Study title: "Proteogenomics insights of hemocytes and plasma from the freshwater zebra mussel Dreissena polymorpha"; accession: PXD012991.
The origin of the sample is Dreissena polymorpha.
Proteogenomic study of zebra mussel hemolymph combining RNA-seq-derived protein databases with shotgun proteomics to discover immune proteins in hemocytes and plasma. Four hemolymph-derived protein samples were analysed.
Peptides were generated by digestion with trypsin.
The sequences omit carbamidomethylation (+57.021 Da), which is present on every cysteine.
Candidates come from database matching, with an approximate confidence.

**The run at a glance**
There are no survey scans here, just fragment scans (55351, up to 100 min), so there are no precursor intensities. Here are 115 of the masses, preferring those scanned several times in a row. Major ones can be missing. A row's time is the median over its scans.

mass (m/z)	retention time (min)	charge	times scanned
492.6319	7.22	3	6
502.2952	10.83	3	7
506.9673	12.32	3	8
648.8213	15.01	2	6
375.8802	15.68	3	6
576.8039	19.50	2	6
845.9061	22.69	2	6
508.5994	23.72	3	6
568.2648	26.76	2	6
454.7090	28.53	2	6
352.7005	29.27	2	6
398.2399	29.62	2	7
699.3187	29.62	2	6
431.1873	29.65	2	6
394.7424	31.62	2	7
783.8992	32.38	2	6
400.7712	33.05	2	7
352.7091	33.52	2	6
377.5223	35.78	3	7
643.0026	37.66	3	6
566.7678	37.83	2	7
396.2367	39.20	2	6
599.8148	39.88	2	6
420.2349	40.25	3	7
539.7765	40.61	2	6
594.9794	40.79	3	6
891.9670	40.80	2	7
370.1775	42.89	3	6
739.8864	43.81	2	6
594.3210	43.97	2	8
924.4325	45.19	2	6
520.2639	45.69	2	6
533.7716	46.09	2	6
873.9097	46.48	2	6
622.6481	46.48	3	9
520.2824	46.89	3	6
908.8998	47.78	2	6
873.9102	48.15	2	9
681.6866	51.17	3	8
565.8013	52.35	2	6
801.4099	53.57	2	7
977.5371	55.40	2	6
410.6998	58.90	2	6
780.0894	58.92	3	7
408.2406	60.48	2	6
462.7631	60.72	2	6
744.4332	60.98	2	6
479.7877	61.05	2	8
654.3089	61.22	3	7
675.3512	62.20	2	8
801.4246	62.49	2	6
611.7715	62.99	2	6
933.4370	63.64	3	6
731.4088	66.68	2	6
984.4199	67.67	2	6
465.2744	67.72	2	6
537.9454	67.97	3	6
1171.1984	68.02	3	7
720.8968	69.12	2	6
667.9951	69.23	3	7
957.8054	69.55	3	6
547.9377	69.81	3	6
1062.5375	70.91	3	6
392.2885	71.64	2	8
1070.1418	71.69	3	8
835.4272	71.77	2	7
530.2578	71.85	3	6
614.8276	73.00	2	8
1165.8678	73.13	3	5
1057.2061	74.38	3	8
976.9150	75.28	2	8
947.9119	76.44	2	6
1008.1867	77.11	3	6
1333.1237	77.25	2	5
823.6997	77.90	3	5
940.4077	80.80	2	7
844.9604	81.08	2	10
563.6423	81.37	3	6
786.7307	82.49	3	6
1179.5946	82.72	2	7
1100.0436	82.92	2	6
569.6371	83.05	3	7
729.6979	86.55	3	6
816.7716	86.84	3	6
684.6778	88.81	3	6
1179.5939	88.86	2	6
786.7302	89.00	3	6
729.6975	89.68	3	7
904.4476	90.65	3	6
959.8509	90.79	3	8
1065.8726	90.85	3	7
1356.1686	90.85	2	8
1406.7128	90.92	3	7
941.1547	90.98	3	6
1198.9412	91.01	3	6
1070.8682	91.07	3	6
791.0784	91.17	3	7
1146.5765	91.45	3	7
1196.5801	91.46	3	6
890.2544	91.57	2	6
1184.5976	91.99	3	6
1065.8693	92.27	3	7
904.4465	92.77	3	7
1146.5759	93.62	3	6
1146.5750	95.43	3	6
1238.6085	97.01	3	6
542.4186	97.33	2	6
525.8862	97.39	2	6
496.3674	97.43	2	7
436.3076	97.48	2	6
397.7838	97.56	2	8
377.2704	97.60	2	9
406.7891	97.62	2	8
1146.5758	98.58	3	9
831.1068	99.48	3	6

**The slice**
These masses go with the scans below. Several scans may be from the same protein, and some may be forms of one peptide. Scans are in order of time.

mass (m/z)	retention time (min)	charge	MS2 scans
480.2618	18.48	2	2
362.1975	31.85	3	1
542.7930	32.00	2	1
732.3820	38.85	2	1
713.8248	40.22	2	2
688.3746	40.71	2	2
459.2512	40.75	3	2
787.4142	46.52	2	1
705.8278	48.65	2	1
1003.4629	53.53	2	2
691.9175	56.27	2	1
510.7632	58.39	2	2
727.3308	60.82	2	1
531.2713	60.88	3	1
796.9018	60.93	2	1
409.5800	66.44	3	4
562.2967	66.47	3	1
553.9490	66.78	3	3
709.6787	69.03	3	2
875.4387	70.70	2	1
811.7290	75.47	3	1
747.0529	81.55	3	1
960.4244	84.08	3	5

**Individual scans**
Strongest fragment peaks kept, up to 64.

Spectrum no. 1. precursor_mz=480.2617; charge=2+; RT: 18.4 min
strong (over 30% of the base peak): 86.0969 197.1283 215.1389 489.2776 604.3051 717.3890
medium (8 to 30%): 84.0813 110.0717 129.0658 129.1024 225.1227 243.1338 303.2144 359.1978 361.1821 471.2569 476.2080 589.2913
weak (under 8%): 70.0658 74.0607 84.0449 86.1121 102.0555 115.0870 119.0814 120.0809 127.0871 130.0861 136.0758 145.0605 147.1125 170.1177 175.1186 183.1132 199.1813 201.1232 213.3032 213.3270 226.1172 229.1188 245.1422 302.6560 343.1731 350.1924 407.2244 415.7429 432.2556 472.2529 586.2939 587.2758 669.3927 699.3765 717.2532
What each peak is: 84.0449 -> imm(E-H2O) | 84.0813 -> imm(K-NH3) | 86.0969 -> imm(L/I) | 102.0555 -> a1 | 129.1024 -> y1-H2O | 130.0861 -> y1-NH3 | 147.1125 -> y1 | 201.1232 -> internal-LD-CO | 215.1389 -> a2 | 225.1227 -> b2-H2O | 229.1188 -> internal-LD | 243.1338 -> b2 | 245.1422 -> y4²⁺ | 302.6560 -> y5²⁺ | 303.2144 -> y2 | 343.1731 -> internal-GER | 350.1924 -> y6-H2O²⁺ | 359.1978 -> y6²⁺ | 407.2244 -> y7-NH3²⁺ | 415.7429 -> y7²⁺ | 432.2556 -> y3 | 471.2569 -> p-H2O²⁺ | 472.2529 -> y4-NH3 | 489.2776 -> y4 | 586.2939 -> y5-H2O | 587.2758 -> y5-NH3 | 604.3051 -> y5 | 699.3765 -> y6-H2O | 717.3890 -> y6
Putative IDs:
1. EILDGERK (99%)
From: Lipoxygenase domain-containing protein (DPMN_013206, A0A9D4S276)

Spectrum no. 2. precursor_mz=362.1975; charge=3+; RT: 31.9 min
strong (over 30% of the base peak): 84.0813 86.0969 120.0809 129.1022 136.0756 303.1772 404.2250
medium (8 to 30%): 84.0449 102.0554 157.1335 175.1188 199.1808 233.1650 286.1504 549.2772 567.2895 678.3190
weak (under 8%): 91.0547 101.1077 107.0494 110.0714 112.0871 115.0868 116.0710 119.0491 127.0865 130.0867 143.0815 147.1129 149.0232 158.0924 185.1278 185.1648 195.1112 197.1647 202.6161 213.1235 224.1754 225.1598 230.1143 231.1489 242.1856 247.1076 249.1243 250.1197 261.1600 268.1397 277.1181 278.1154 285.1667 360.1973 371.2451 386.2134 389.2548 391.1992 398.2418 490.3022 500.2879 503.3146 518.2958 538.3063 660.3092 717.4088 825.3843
What each peak is: 84.0449 -> imm(E-H2O) | 84.0813 -> imm(K-NH3) | 86.0969 -> imm(L/I) | 101.1077 -> a1 | 102.0554 -> imm(E) | 112.0871 -> imm(R-NH3) | 120.0809 -> imm(F) | 136.0756 -> imm(Y) | 158.0924 -> y1-NH3 | 175.1188 -> y1 | 202.6161 -> y3²⁺ | 224.1754 -> b2-H2O | 225.1598 -> b2-NH3 | 230.1143 -> internal-TQ | 233.1650 -> internal-LF-CO | 242.1856 -> b2 | 249.1243 -> internal-FE-CO | 261.1600 -> internal-LF | 277.1181 -> internal-FE | 285.1667 -> y2-H2O | 286.1504 -> y2-NH3 | 303.1772 -> y2 | 371.2451 -> b3-H2O | 386.2134 -> y3-H2O | 389.2548 -> b3 | 404.2250 -> y3 | 490.3022 -> a4 | 500.2879 -> b4-H2O | 518.2958 -> b4 | 549.2772 -> y4-H2O | 567.2895 -> y4 | 678.3190 -> y5-H2O | 825.3843 -> y6-H2O
Putative IDs:
1. KLFEYTQR (99%)
From: Lipoxygenase domain-containing protein (DPMN_013206, A0A9D4S276)

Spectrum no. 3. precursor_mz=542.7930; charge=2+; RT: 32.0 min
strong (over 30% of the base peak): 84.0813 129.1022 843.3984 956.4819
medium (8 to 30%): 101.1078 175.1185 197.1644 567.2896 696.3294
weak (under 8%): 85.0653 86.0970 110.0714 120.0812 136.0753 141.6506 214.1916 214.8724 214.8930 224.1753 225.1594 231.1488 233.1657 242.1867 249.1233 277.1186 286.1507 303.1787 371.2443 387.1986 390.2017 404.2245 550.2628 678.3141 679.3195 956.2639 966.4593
Same neutral mass as scan 2, in a different charge state and at about the same time. Shared peaks include that scan's b2, y1, y2, y3 and y4.
What each peak is: 84.0813 -> imm(K-NH3) | 86.0970 -> imm(L/I) | 101.1078 -> a1 | 120.0812 -> imm(F) | 136.0753 -> imm(Y) | 175.1185 -> y1 | 214.1916 -> a2 | 224.1753 -> b2-H2O | 225.1594 -> b2-NH3 | 242.1867 -> b2 | 249.1233 -> internal-FE-CO | 277.1186 -> internal-FE | 286.1507 -> y2-NH3 | 303.1787 -> y2 | 371.2443 -> b3-H2O | 387.1986 -> y3-NH3 | 390.2017 -> internal-LFE | 404.2245 -> y3 | 550.2628 -> y4-NH3 | 567.2896 -> y4 | 678.3141 -> y5-H2O | 696.3294 -> y5 | 843.3984 -> y6 | 956.4819 -> y7
Putative IDs:
1. KLFEYTQR (99%)
From: Lipoxygenase domain-containing protein (DPMN_013206, A0A9D4S276)

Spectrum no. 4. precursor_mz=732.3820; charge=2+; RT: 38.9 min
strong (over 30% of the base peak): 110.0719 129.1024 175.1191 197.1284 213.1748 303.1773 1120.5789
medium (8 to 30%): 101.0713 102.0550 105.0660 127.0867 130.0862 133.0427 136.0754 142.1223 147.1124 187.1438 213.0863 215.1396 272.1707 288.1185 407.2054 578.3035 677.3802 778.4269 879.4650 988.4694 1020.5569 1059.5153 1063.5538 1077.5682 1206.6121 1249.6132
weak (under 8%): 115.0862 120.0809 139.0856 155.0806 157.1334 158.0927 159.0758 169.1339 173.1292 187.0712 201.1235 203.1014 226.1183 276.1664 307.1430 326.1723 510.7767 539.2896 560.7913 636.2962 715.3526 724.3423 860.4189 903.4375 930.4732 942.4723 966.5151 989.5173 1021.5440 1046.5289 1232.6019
What each peak is: 102.0550 -> imm(E) | 158.0927 -> y1-NH3 | 175.1191 -> y1 | 187.1438 -> a2 | 197.1284 -> b2-H2O | 215.1396 -> b2 | 276.1664 -> y2 | 288.1185 -> internal-TEG | 326.1723 -> b3-H2O | 407.2054 -> y3 | 560.7913 -> y10²⁺ | 578.3035 -> y4 | 677.3802 -> y5 | 778.4269 -> y6 | 879.4650 -> y7 | 966.5151 -> y8 | 1046.5289 -> y9-NH3 | 1063.5538 -> y9 | 1120.5789 -> y10 | 1232.6019 -> y11-NH3 | 1249.6132 -> y11
Putative IDs:
1. LTEGPSTTVK[+43.0058]MTR (90%)
From: Uncharacterized protein (DPMN_043276, A0A9D4HXS9)

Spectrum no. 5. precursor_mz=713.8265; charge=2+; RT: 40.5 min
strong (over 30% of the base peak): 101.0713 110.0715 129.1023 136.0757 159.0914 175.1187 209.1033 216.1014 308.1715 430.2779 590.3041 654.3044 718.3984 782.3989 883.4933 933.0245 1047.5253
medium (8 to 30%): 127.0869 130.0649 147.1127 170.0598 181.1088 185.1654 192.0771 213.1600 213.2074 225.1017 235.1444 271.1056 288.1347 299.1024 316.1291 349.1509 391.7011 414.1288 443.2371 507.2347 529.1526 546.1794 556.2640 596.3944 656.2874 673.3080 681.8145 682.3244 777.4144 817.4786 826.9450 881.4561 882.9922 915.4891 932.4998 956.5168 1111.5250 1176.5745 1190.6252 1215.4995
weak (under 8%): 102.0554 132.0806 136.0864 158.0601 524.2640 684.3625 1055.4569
What each peak is: 101.0713 -> imm(Q) | 102.0554 -> imm(E) | 159.0914 -> imm(W) | 175.1187 -> y1 | 288.1347 -> a2 | 316.1291 -> b2 | 391.7011 -> y6²⁺ | 443.2371 -> y4-CH4SO | 507.2347 -> y4 | 524.2640 -> y9-CH4SO²⁺ | 546.1794 -> b4 | 556.2640 -> y9²⁺ | 590.3041 -> y5-CH4SO | 654.3044 -> y5 | 718.3984 -> y6-CH4SO | 782.3989 -> y6 | 881.4561 -> y7 | 932.4998 -> y8-CH4SO | 1047.5253 -> y9-CH4SO | 1111.5250 -> y9
Putative IDs:
1. WEDDVKFGM[+15.9949]QR (99%)
From: Lipoxygenase domain-containing protein (DPMN_013206, A0A9D4S276)

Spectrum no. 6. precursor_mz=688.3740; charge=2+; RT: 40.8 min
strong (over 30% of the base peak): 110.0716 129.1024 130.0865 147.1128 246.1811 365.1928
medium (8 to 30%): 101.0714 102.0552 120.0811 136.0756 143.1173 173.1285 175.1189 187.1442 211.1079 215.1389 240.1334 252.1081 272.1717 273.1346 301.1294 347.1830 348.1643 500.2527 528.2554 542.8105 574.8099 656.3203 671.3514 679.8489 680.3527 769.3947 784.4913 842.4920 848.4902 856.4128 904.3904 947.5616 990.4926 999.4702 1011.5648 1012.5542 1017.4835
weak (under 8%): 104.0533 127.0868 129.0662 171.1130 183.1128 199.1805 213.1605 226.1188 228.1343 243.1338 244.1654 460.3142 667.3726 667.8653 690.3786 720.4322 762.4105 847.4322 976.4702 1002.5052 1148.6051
What each peak is: 101.0714 -> imm(Q) | 104.0533 -> imm(M) | 110.0716 -> imm(H) | 129.1024 -> y1-H2O | 130.0865 -> y1-NH3 | 136.0756 -> imm(Y) | 147.1128 -> y1 | 211.1079 -> b2-NH3 | 228.1343 -> b2 | 347.1830 -> b3-H2O | 348.1643 -> b3-NH3 | 365.1928 -> b3 | 528.2554 -> b4 | 542.8105 -> y9-CH4SO²⁺ | 574.8099 -> y9²⁺ | 656.3203 -> b5 | 720.4322 -> y6 | 784.4913 -> y7-CH4SO | 848.4902 -> y7 | 947.5616 -> y8-CH4SO | 1148.6051 -> y9
Putative IDs:
1. LNHYQVM[+15.9949]TILK (98%)
From: a variant or close relative of Lipoxygenase domain-containing protein (DPMN_013206, A0A9D4S276)

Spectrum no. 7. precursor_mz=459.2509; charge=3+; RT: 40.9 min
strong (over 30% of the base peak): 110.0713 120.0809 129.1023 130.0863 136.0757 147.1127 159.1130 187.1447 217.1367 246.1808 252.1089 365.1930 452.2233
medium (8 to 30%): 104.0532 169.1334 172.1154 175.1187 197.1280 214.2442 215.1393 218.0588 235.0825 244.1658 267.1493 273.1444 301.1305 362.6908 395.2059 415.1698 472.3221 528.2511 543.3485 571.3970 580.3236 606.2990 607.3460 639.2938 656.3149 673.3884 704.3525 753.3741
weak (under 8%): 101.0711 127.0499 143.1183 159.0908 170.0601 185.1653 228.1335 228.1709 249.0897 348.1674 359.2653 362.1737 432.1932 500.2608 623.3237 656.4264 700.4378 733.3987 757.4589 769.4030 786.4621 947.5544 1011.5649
The same neutral mass as scan 6, in a different charge state and at about the same time. Shared peaks include that scan's b2, b3, b4, b5 and y1.
What each peak is: 101.0711 -> imm(Q) | 104.0532 -> imm(M) | 110.0713 -> imm(H) | 129.1023 -> y1-H2O | 130.0863 -> y1-NH3 | 136.0757 -> imm(Y) | 147.1127 -> y1 | 187.1447 -> y3²⁺ | 228.1335 -> b2 | 348.1674 -> b3-NH3 | 362.1737 -> internal-M[+15.9949]TI | 365.1930 -> b3 | 415.1698 -> internal-NHY | 500.2608 -> a4 | 528.2511 -> b4 | 623.3237 -> y10-NH3²⁺ | 639.2938 -> b5-NH3 | 656.3149 -> b5 | 947.5544 -> y8-CH4SO | 1011.5649 -> y8
Putative IDs:
1. LNHYQVM[+15.9949]TILK (95%)
From: a variant or close relative of Lipoxygenase domain-containing protein (DPMN_013206, A0A9D4S276)

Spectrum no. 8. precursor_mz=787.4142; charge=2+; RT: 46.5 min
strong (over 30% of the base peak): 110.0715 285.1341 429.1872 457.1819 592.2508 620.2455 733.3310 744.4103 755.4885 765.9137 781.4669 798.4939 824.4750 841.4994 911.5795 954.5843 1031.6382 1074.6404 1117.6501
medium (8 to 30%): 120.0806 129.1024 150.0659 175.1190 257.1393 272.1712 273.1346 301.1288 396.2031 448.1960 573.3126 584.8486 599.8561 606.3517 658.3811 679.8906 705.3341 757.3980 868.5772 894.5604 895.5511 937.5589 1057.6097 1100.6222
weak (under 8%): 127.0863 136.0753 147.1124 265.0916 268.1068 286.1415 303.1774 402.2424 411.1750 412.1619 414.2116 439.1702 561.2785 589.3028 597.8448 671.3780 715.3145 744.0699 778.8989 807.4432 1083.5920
What each peak is: -
Putative IDs: unassigned

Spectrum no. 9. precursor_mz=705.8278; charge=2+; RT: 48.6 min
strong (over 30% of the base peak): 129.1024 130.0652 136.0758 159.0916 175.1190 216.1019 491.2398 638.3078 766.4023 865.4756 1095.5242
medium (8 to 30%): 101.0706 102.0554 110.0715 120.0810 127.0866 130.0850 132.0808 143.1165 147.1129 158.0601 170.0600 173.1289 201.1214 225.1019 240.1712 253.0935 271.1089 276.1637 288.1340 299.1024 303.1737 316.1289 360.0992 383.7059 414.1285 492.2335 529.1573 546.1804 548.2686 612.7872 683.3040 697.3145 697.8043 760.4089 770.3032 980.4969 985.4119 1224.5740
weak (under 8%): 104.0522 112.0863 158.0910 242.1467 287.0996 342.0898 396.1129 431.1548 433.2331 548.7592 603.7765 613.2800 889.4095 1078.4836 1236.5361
Against scan 5, the neutral mass is about 16.00 Da lighter. The peaks in common include scan 5's b2, b4 and y1. Moved by the same mass, divided by the ion's charge: scan 5's y4 to 491.2398, y5 to 638.3078, y6 to 766.4023, y6²⁺ to 383.7059, y7 to 865.4756.
What each peak is: 101.0706 -> imm(Q) | 102.0554 -> imm(E) | 104.0522 -> imm(M) | 112.0863 -> imm(R-NH3) | 120.0810 -> imm(F) | 158.0910 -> y1-NH3 | 159.0916 -> imm(W) | 175.1190 -> y1 | 288.1340 -> a2 | 303.1737 -> y2 | 316.1289 -> b2 | 383.7059 -> y6²⁺ | 431.1548 -> b3 | 491.2398 -> y4 | 546.1804 -> b4 | 548.2686 -> y9²⁺ | 603.7765 -> y10-H2O²⁺ | 612.7872 -> y10²⁺ | 638.3078 -> y5 | 697.3145 -> p-NH3²⁺ | 766.4023 -> y6 | 865.4756 -> y7 | 980.4969 -> y8 | 1095.5242 -> y9 | 1224.5740 -> y10 | 1236.5361 -> b10
Putative IDs:
1. WEDDVKFGMQR (99%)
From: Lipoxygenase domain-containing protein (DPMN_013206, A0A9D4S276)

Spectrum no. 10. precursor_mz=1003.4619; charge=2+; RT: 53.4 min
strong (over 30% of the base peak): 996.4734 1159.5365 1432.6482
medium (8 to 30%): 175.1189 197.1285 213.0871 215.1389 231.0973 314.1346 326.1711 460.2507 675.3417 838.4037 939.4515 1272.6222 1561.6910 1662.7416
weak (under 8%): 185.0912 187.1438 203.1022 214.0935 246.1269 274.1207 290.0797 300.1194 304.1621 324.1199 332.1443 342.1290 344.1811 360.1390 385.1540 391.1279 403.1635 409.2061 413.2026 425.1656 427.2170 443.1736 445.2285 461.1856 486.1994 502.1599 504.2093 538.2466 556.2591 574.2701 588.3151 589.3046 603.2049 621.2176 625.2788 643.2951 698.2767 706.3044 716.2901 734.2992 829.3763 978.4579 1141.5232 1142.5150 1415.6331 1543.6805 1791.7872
What each peak is: 175.1189 -> y1 | 187.1438 -> a2 | 197.1285 -> b2-H2O | 203.1022 -> internal-TE-CO | 213.0871 -> internal-TE-H2O | 215.1389 -> b2 | 231.0973 -> internal-TE | 246.1269 -> internal-CI-CO | 274.1207 -> internal-CI | 290.0797 -> internal-EC | 304.1621 -> y2 | 314.1346 -> internal-TET-H2O | 326.1711 -> b3-H2O | 332.1443 -> internal-TET | 342.1290 -> internal-ETE-H2O | 344.1811 -> b3 | 360.1390 -> internal-ETE | 385.1540 -> internal-ECI-H2O | 391.1279 -> internal-TEC | 403.1635 -> internal-ECI | 427.2170 -> b4-H2O | 445.2285 -> b4 | 460.2507 -> y4 | 461.1856 -> internal-TETE | 504.2093 -> internal-TECI | 556.2591 -> b5-H2O | 574.2701 -> b5 | 588.3151 -> y5 | 675.3417 -> y6 | 706.3044 -> a6 | 716.2901 -> b6-H2O | 734.2992 -> b6 | 829.3763 -> b7-H2O | 838.4037 -> y7 | 939.4515 -> y8 | 978.4579 -> y9-H2O | 996.4734 -> y9 | 1141.5232 -> y10-H2O | 1142.5150 -> y10-NH3 | 1159.5365 -> y10 | 1272.6222 -> y11 | 1415.6331 -> y12-NH3 | 1432.6482 -> y12 | 1543.6805 -> y13-H2O | 1561.6910 -> y13 | 1662.7416 -> y14 | 1791.7872 -> y15
Putative IDs:
1. ITETECIYGTYSQGVER (99%)
From: Lipoxygenase domain-containing protein (DPMN_013206, A0A9D4S276)

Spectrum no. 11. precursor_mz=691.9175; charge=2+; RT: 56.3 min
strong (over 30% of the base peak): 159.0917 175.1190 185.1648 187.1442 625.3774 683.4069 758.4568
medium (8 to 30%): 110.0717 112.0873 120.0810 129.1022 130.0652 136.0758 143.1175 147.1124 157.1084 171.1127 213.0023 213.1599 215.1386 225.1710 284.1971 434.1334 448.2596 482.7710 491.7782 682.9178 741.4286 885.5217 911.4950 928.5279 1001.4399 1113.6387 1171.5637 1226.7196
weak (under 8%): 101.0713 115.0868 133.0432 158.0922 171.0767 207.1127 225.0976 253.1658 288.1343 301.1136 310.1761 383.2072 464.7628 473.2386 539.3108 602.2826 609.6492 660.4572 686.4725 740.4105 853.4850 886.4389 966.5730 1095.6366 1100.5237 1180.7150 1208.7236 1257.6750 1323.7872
What each peak is: 110.0717 -> imm(H) | 112.0873 -> imm(R-NH3) | 120.0810 -> imm(F) | 157.1084 -> y1-H2O | 158.0922 -> y1-NH3 | 175.1190 -> y1 | 225.0976 -> internal-HS | 253.1658 -> b2-NH3 | 448.2596 -> b7²⁺ | 482.7710 -> b8-H2O²⁺ | 491.7782 -> b8²⁺ | 539.3108 -> b9-H2O²⁺ | 625.3774 -> y5 | 682.9178 -> p-H2O²⁺ | 683.4069 -> p-NH3²⁺ | 740.4105 -> y6 | 741.4286 -> b6-NH3 | 758.4568 -> b6 | 853.4850 -> y7 | 966.5730 -> y8 | 1095.6366 -> b9 | 1113.6387 -> y9 | 1180.7150 -> a10 | 1208.7236 -> b10 | 1226.7196 -> y10
Putative IDs:
1. RLFIIDHSILR (99%)
From: Lipoxygenase domain-containing protein (DPMN_013206, A0A9D4S276)
Probably co-isolated: LVAVDNAVEYYK (2+), giving 147.1124 -> y1 | 213.1599 -> b2 | 284.1971 -> b3 | 310.1761 -> y2 | 473.2386 -> y3 | 602.2826 -> y4 | 1100.5237 -> y9 | 1171.5637 -> y10

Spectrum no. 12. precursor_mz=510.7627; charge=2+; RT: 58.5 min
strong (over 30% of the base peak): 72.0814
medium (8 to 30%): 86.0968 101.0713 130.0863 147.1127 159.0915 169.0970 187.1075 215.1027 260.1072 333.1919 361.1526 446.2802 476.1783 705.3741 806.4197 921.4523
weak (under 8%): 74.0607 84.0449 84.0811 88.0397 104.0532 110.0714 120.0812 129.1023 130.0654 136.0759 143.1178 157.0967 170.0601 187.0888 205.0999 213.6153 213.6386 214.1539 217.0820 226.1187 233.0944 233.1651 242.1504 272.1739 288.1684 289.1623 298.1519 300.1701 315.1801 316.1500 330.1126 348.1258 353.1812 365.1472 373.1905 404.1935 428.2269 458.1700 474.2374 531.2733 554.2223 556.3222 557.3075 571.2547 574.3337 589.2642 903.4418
What each peak is: 72.0814 -> imm(V) | 74.0607 -> imm(T) | 84.0449 -> imm(Q-NH3) | 84.0811 -> imm(K-NH3) | 86.0968 -> imm(L/I) | 88.0397 -> imm(D) | 101.0713 -> imm(Q) | 104.0532 -> imm(M) | 129.1023 -> y1-H2O | 130.0863 -> y1-NH3 | 147.1127 -> y1 | 159.0915 -> imm(W) | 187.1075 -> a2 | 205.0999 -> internal-TM-CO | 214.1539 -> internal-QL-CO | 215.1027 -> b2 | 217.0820 -> internal-DT | 233.0944 -> internal-TM | 242.1504 -> internal-QL | 260.1072 -> internal-MQ | 272.1739 -> internal-LW-CO | 300.1701 -> internal-LW | 315.1801 -> y2-H2O | 316.1500 -> b3 | 333.1919 -> y2 | 361.1526 -> internal-TMQ | 373.1905 -> internal-MQL | 428.2269 -> internal-QLW | 446.2802 -> y3 | 474.2374 -> internal-TMQL | 476.1783 -> internal-DTMQ | 556.3222 -> y4-H2O | 557.3075 -> y4-NH3 | 574.3337 -> y4 | 705.3741 -> y5 | 806.4197 -> y6 | 903.4418 -> y7-H2O | 921.4523 -> y7
Putative IDs:
1. VDTMQLWK (99%)
From: Lipoxygenase domain-containing protein (DPMN_013206, A0A9D4S276)

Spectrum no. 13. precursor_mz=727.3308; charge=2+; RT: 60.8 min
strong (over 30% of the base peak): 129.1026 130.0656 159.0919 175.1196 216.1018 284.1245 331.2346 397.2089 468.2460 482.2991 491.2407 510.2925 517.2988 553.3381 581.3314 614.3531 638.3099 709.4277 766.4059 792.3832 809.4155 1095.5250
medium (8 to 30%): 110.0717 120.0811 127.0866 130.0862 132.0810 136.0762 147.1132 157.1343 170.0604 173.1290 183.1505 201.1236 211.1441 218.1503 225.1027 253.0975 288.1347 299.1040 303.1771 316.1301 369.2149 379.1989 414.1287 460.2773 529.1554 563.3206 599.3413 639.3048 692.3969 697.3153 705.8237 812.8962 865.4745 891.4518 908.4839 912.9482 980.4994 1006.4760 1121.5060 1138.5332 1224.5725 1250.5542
Relative to scan 9, this peptide measures about 43.01 Da heavier. The peaks in common include that scan's b2, y1, y2, y4 and y5. Shifted by that mass: that scan's y6 to 809.4155, y7 to 908.4839, y9 to 1138.5332.
What each peak is: 120.0811 -> imm(F) | 159.0919 -> imm(W) | 175.1196 -> y1 | 288.1347 -> a2 | 303.1771 -> y2 | 316.1301 -> b2 | 491.2407 -> y4 | 638.3099 -> y5 | 792.3832 -> y6-NH3 | 809.4155 -> y6 | 891.4518 -> y7-NH3 | 908.4839 -> y7 | 1006.4760 -> y8-NH3 | 1121.5060 -> y9-NH3 | 1138.5332 -> y9 | 1250.5542 -> y10-NH3
Putative IDs:
1. WEDDVK[+43.0058]FGMQR (90%)
From: Lipoxygenase domain-containing protein (DPMN_013206, A0A9D4S276)

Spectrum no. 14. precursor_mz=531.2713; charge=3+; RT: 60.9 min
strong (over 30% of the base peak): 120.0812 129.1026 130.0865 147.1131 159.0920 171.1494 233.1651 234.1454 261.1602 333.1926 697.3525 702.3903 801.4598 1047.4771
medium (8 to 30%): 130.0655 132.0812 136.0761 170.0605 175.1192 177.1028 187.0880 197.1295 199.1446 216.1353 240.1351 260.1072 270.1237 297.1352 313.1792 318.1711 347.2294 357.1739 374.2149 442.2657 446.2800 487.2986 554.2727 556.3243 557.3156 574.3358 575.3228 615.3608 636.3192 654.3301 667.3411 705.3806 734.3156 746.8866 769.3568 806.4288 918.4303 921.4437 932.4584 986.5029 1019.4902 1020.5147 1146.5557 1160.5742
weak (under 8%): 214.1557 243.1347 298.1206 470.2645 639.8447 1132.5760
Against scan 12, this peptide measures about 571.28 Da heavier. Shared peaks include scan 12's y1, y2, y3, y4, y5, y6 and y7.
What each peak is: 129.1026 -> y1-H2O | 130.0865 -> y1-NH3 | 147.1131 -> y1 | 159.0920 -> imm(W) | 297.1352 -> b2-H2O | 298.1206 -> b2-NH3 | 333.1926 -> y2 | 446.2800 -> y3 | 554.2727 -> b4-H2O | 556.3243 -> y4-H2O | 557.3156 -> y4-NH3 | 574.3358 -> y4 | 654.3301 -> b5-NH3 | 705.3806 -> y5 | 769.3568 -> b6-NH3 | 806.4288 -> y6 | 921.4437 -> y7 | 1020.5147 -> y8
Putative IDs:
1. QWEKVDTMQLWK (99%)
From: Lipoxygenase domain-containing protein (DPMN_013206, A0A9D4S276)
Probably co-isolated: FLVSQLAAGR (2+), giving 175.1192 -> y1 | 261.1602 -> b2 | 374.2149 -> y4 | 487.2986 -> y5 | 575.3228 -> b5 | 615.3608 -> y6 | 702.3903 -> y7 | 801.4598 -> y8

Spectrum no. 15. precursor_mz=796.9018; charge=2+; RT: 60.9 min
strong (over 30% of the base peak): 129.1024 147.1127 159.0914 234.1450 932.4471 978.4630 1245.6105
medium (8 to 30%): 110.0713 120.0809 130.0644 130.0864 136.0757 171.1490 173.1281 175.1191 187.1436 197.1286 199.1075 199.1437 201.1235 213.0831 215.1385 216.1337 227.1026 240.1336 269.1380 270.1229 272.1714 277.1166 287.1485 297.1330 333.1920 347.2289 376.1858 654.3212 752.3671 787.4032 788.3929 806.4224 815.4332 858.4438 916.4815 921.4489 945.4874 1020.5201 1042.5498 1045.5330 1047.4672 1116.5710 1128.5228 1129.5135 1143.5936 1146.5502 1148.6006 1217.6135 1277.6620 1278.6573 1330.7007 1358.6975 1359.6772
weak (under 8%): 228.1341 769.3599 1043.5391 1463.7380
What each peak is: 129.1024 -> y1-H2O | 130.0864 -> y1-NH3 | 147.1127 -> y1 | 159.0914 -> imm(W) | 287.1485 -> a2 | 297.1330 -> b2-H2O | 333.1920 -> y2 | 654.3212 -> b5-NH3 | 806.4224 -> y6 | 921.4489 -> y7 | 1020.5201 -> y8 | 1128.5228 -> b9-H2O | 1277.6620 -> y10 | 1278.6573 -> y10 isotope | 1463.7380 -> y11
Putative IDs:
1. QWEKVDTMQLWK at M+1 (99%)
From: Lipoxygenase domain-containing protein (DPMN_013206, A0A9D4S276)

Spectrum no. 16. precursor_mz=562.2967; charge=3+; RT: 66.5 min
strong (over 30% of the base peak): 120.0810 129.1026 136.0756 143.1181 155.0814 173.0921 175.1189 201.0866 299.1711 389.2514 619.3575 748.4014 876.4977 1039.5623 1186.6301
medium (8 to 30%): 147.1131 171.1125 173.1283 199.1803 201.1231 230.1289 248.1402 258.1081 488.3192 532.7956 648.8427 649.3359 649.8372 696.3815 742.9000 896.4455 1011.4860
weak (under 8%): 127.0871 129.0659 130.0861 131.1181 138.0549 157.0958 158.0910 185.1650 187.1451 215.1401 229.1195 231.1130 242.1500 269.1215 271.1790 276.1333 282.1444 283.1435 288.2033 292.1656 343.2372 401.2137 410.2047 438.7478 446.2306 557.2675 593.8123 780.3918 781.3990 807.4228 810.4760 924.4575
What each peak is: 120.0810 -> imm(F) | 136.0756 -> imm(Y) | 143.1181 -> internal-GL-CO | 158.0910 -> y1-NH3 | 171.1125 -> internal-GL | 173.0921 -> a2 | 173.1283 -> internal-VT-CO | 175.1189 -> y1 | 187.1451 -> internal-TI-CO | 201.0866 -> b2 | 201.1231 -> internal-VT | 215.1401 -> internal-TI | 242.1500 -> internal-LQ | 248.1402 -> internal-QF-CO | 258.1081 -> b3 | 271.1790 -> y2-NH3 | 276.1333 -> internal-QF | 288.2033 -> y2 | 292.1656 -> internal-YK | 299.1711 -> internal-GLQ | 389.2514 -> y3 | 438.7478 -> y7²⁺ | 488.3192 -> y4 | 593.8123 -> y9²⁺ | 619.3575 -> y5 | 648.8427 -> y10-H2O²⁺ | 649.3359 -> y10-NH3²⁺ | 649.8372 -> y10-NH3²⁺ isotope | 742.9000 -> y12²⁺ | 748.4014 -> y6 | 807.4228 -> y13²⁺ | 876.4977 -> y7 | 1039.5623 -> y8 | 1186.6301 -> y9
Putative IDs:
1. AEGLQFYKEMVTIR (99%)
From: Uncharacterized protein (DPMN_043276, A0A9D4HXS9)

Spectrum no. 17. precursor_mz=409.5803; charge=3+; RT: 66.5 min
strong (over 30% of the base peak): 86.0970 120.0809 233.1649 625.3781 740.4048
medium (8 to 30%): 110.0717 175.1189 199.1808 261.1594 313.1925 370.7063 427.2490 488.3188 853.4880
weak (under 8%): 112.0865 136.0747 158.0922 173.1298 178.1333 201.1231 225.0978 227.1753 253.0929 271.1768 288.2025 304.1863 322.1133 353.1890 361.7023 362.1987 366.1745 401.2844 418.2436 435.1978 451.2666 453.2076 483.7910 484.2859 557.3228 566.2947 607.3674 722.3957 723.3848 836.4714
Relative to scan 11, this peptide measures about 156.10 Da lighter. Recurring here: that scan's y1, y5, y6 and y7.
What each peak is: 86.0970 -> imm(L/I) | 110.0717 -> imm(H) | 112.0865 -> imm(R-NH3) | 120.0809 -> imm(F) | 158.0922 -> y1-NH3 | 173.1298 -> internal-SI-CO | 175.1189 -> y1 | 199.1808 -> internal-II-CO | 201.1231 -> internal-SI | 225.0978 -> internal-HS | 227.1753 -> internal-II | 233.1649 -> a2 | 253.0929 -> internal-DH | 261.1594 -> b2 | 271.1768 -> y2-NH3 | 288.2025 -> y2 | 304.1863 -> y5-H2O²⁺ | 313.1925 -> y5²⁺ | 361.7023 -> y6-H2O²⁺ | 366.1745 -> internal-IDH | 370.7063 -> y6²⁺ | 401.2844 -> y3 | 418.2436 -> y7-H2O²⁺ | 427.2490 -> y7²⁺ | 451.2666 -> internal-HSIL | 453.2076 -> internal-IDHS | 483.7910 -> y8²⁺ | 488.3188 -> y4 | 557.3228 -> y9²⁺ | 607.3674 -> y5-H2O | 625.3781 -> y5 | 722.3957 -> y6-H2O | 723.3848 -> y6-NH3 | 740.4048 -> y6 | 853.4880 -> y7
Putative IDs:
1. LFIIDHSILR (99%)
From: Lipoxygenase domain-containing protein (DPMN_013206, A0A9D4S276)

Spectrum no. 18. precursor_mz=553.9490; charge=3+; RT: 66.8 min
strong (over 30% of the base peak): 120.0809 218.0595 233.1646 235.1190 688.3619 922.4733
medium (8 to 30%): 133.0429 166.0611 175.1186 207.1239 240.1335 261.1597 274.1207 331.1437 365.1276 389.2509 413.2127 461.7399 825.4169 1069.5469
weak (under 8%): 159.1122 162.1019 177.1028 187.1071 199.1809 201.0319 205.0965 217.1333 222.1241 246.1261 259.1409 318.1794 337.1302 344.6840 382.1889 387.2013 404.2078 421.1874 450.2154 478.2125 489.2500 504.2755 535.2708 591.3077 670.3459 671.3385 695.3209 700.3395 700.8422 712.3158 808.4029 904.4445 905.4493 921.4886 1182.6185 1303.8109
What each peak is: 120.0809 -> imm(F) | 133.0429 -> imm(C(cam)) | 175.1186 -> y1 | 177.1028 -> internal-FG-CO | 205.0965 -> internal-FG | 207.1239 -> internal-PH-CO | 218.0595 -> internal-GC | 233.1646 -> a2 | 235.1190 -> internal-PH | 246.1261 -> internal-CL-CO | 259.1409 -> y2-NH3 | 261.1597 -> b2 | 274.1207 -> internal-CL | 318.1794 -> b3 | 331.1437 -> internal-GCL | 344.6840 -> y6²⁺ | 365.1276 -> internal-FGC | 382.1889 -> internal-FPH | 389.2509 -> y3 | 404.2078 -> y7-H2O²⁺ | 413.2127 -> y7²⁺ | 421.1874 -> internal-CLF | 450.2154 -> a4 | 461.7399 -> y8²⁺ | 478.2125 -> b4 | 504.2755 -> y4 | 535.2708 -> b9²⁺ | 670.3459 -> y6-H2O | 671.3385 -> y6-NH3 | 688.3619 -> y6 | 700.3395 -> y12²⁺ | 700.8422 -> y12²⁺ isotope | 808.4029 -> y7-NH3 | 825.4169 -> y7 | 905.4493 -> y8-NH3 | 922.4733 -> y8 | 1182.6185 -> y10
Putative IDs:
1. IFGCLFPHPSDITR (99%)
From: Lipoxygenase domain-containing protein (DPMN_013206, A0A9D4S276)

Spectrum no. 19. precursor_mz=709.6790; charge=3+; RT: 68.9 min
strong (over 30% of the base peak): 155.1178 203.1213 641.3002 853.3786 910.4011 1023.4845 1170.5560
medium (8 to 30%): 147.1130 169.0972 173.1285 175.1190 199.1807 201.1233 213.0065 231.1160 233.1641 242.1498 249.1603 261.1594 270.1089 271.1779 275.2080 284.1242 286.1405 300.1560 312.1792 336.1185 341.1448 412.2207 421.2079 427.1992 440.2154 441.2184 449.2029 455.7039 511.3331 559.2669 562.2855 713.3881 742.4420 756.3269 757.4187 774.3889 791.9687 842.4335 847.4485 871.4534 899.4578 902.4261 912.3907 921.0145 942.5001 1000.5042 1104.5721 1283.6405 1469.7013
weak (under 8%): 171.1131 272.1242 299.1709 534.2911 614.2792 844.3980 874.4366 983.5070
What each peak is: 171.1131 -> internal-GL | 175.1190 -> y1 | 203.1213 -> a2 | 231.1160 -> b2 | 233.1641 -> internal-IF-CO | 261.1594 -> internal-IF | 270.1089 -> internal-GPD | 284.1242 -> internal-PDA | 299.1709 -> internal-AGGL | 300.1560 -> internal-GLE | 312.1792 -> y2 | 341.1448 -> internal-GPDA | 441.2184 -> y3 | 455.7039 -> y8²⁺ | 641.3002 -> y5 | 756.3269 -> y6 | 853.3786 -> y7 | 910.4011 -> y8 | 1023.4845 -> y9 | 1170.5560 -> y10 | 1283.6405 -> y11 | 1469.7013 -> y13
Putative IDs:
1. VMAGGLEGEIFLGPDAEEHR (99%)
From: Uncharacterized protein (DPMN_165466, A0A9D4EWX0)

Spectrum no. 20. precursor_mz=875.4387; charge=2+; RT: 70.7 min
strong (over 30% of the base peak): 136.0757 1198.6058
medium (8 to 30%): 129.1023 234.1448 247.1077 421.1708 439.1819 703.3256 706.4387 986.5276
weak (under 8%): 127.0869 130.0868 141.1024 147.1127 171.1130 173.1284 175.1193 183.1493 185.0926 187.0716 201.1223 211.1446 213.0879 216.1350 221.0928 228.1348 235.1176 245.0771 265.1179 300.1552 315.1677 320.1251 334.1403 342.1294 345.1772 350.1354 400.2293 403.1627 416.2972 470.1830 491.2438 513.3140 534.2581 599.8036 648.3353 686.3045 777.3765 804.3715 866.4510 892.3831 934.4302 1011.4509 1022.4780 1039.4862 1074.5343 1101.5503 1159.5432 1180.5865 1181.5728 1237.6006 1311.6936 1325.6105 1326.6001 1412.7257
What each peak is: 136.0757 -> imm(Y) | 171.1130 -> internal-IG | 173.1284 -> internal-SI-CO | 175.1193 -> y1 | 183.1493 -> internal-LP-CO | 185.0926 -> internal-PD-CO | 201.1223 -> internal-SI | 211.1446 -> internal-LP | 213.0879 -> internal-PD | 247.1077 -> internal-YT-H2O | 265.1179 -> internal-YT | 300.1552 -> internal-EIG | 320.1251 -> b3-H2O | 345.1772 -> internal-GSSI | 400.2293 -> y4 | 421.1708 -> b4-H2O | 439.1819 -> b4 | 513.3140 -> y5 | 534.2581 -> b5-H2O | 599.8036 -> y12²⁺ | 986.5276 -> y10 | 1101.5503 -> y11 | 1180.5865 -> y12-H2O | 1181.5728 -> y12-NH3 | 1198.6058 -> y12 | 1311.6936 -> y13 | 1412.7257 -> y14
Putative IDs:
1. SSYTLPDGSSIEIGPAR (99%)
From: Uncharacterized protein (DPMN_165466, A0A9D4EWX0)

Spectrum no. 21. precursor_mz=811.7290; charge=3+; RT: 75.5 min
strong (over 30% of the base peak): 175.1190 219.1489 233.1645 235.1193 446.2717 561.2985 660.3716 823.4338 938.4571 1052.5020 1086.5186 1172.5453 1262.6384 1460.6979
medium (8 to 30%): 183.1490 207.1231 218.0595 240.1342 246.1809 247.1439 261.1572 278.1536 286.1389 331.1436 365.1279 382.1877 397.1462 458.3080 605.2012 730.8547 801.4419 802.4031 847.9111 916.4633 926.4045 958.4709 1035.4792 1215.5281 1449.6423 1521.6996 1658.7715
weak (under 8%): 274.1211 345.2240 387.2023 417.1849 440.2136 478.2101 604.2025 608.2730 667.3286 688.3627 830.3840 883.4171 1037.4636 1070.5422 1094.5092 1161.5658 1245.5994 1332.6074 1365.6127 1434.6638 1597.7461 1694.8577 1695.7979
What each peak is: 175.1190 -> y1 | 219.1489 -> a2 | 247.1439 -> b2 | 286.1389 -> internal-DGL | 345.2240 -> y3 | 382.1877 -> internal-MIH | 440.2136 -> internal-PIND | 446.2717 -> y4 | 561.2985 -> y5 | 660.3716 -> y6 | 823.4338 -> y7 | 938.4571 -> y8 | 1035.4792 -> y9-NH3 | 1052.5020 -> y9 | 1245.5994 -> y11-NH3 | 1262.6384 -> y11
Putative IDs:
1. FVDGLMIHSGNPINDYVDTAVR (90%)
From: 40S ribosomal protein S3 (DPMN_117223, A0A9D4KPG3)

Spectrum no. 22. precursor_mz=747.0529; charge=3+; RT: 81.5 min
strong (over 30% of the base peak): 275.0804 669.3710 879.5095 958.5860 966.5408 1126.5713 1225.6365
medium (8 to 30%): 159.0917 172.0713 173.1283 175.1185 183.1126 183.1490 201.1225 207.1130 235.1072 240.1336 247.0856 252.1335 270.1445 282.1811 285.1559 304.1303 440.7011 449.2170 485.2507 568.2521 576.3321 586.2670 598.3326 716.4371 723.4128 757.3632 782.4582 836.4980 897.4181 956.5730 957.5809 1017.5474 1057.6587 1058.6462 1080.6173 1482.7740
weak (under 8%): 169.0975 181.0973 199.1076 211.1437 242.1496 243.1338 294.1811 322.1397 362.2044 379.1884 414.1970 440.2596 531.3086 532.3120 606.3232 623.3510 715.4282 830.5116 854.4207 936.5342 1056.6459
What each peak is: 173.1283 -> internal-TV-CO | 175.1185 -> y1 | 181.0973 -> internal-PT-H2O | 183.1126 -> internal-TV-H2O | 183.1490 -> internal-PI-CO | 199.1076 -> internal-PT | 201.1225 -> internal-TV | 211.1437 -> internal-PI | 243.1338 -> y3²⁺ | 247.0856 -> a2 | 275.0804 -> b2 | 282.1811 -> internal-PIA | 379.1884 -> b6²⁺ | 440.2596 -> y7²⁺ | 449.2170 -> b8-H2O²⁺ | 485.2507 -> y3 | 568.2521 -> b5-H2O | 586.2670 -> b5 | 598.3326 -> y4 | 669.3710 -> y5 | 757.3632 -> b6 | 782.4582 -> y6 | 879.5095 -> y7 | 897.4181 -> b8-H2O | 966.5408 -> y8 | 1126.5713 -> y9 | 1225.6365 -> y10 | 1482.7740 -> y13
Putative IDs:
1. NCPTIK[+43.0058]GTVVCSPIALFYR (90%)
From: Lipoxygenase domain-containing protein (DPMN_013206, A0A9D4S276)

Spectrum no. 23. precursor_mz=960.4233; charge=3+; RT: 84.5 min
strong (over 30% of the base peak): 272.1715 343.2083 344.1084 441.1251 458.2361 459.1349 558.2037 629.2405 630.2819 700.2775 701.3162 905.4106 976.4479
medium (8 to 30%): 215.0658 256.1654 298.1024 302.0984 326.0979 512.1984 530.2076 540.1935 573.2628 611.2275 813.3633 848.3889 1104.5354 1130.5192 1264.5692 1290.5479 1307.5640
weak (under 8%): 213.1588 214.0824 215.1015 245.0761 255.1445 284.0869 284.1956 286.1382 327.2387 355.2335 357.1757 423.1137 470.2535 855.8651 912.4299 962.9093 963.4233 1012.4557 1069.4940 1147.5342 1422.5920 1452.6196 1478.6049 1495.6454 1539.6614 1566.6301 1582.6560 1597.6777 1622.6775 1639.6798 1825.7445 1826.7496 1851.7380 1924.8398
What each peak is: -
Putative IDs: no confident match

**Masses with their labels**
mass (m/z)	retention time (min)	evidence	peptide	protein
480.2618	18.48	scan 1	EILDGERK	Lipoxygenase domain-containing protein (A0A9D4S276)
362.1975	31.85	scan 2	KLFEYTQR	Lipoxygenase domain-containing protein (A0A9D4S276)
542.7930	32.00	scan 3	KLFEYTQR	Lipoxygenase domain-containing protein (A0A9D4S276)
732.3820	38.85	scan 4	LTEGPSTTVK[+43.0058]MTR	Uncharacterized protein (A0A9D4HXS9)
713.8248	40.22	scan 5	WEDDVKFGM[+15.9949]QR	Lipoxygenase domain-containing protein (A0A9D4S276)
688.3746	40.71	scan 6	LNHYQVM[+15.9949]TILK	a variant or close relative of Lipoxygenase domain-containing protein (A0A9D4S276)
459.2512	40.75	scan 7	LNHYQVM[+15.9949]TILK	a variant or close relative of Lipoxygenase domain-containing protein (A0A9D4S276)
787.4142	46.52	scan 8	unlabelled	-
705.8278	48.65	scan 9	WEDDVKFGMQR	Lipoxygenase domain-containing protein (A0A9D4S276)
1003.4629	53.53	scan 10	ITETECIYGTYSQGVER	Lipoxygenase domain-containing protein (A0A9D4S276)
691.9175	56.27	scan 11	RLFIIDHSILR	Lipoxygenase domain-containing protein (A0A9D4S276)
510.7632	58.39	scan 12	VDTMQLWK	Lipoxygenase domain-containing protein (A0A9D4S276)
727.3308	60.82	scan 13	WEDDVK[+43.0058]FGMQR	Lipoxygenase domain-containing protein (A0A9D4S276)
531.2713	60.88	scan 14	QWEKVDTMQLWK	Lipoxygenase domain-containing protein (A0A9D4S276)
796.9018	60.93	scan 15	QWEKVDTMQLWK at M+1	Lipoxygenase domain-containing protein (A0A9D4S276)
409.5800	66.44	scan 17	LFIIDHSILR	Lipoxygenase domain-containing protein (A0A9D4S276)
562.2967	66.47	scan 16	AEGLQFYKEMVTIR	Uncharacterized protein (A0A9D4HXS9)
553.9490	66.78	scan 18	IFGCLFPHPSDITR	Lipoxygenase domain-containing protein (A0A9D4S276)
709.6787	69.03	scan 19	VMAGGLEGEIFLGPDAEEHR	Uncharacterized protein (A0A9D4EWX0)
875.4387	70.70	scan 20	SSYTLPDGSSIEIGPAR	Uncharacterized protein (A0A9D4EWX0)
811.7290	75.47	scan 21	FVDGLMIHSGNPINDYVDTAVR	40S ribosomal protein S3 (A0A9D4KPG3)
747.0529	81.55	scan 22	NCPTIK[+43.0058]GTVVCSPIALFYR	Lipoxygenase domain-containing protein (A0A9D4S276)
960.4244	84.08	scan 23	unlabelled	-

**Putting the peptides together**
- Scans 1, 2, 3, 5, 6, 7, 9, 10, 11, 12, 13, 14, 15, 17, 18 and 22: 11 peptides of Lipoxygenase domain-containing protein (DPMN_013206, A0A9D4S276) or of its close relatives.
- Scans 4 and 16: 2 peptides of Uncharacterized protein (DPMN_043276, A0A9D4HXS9). These scans cover residues 43-69 of its 102 residues.
- Scans 19 and 20: 2 peptides of Uncharacterized protein (DPMN_165466, A0A9D4EWX0). These scans cover residues 47-66 and 239-255 of its 376 residues.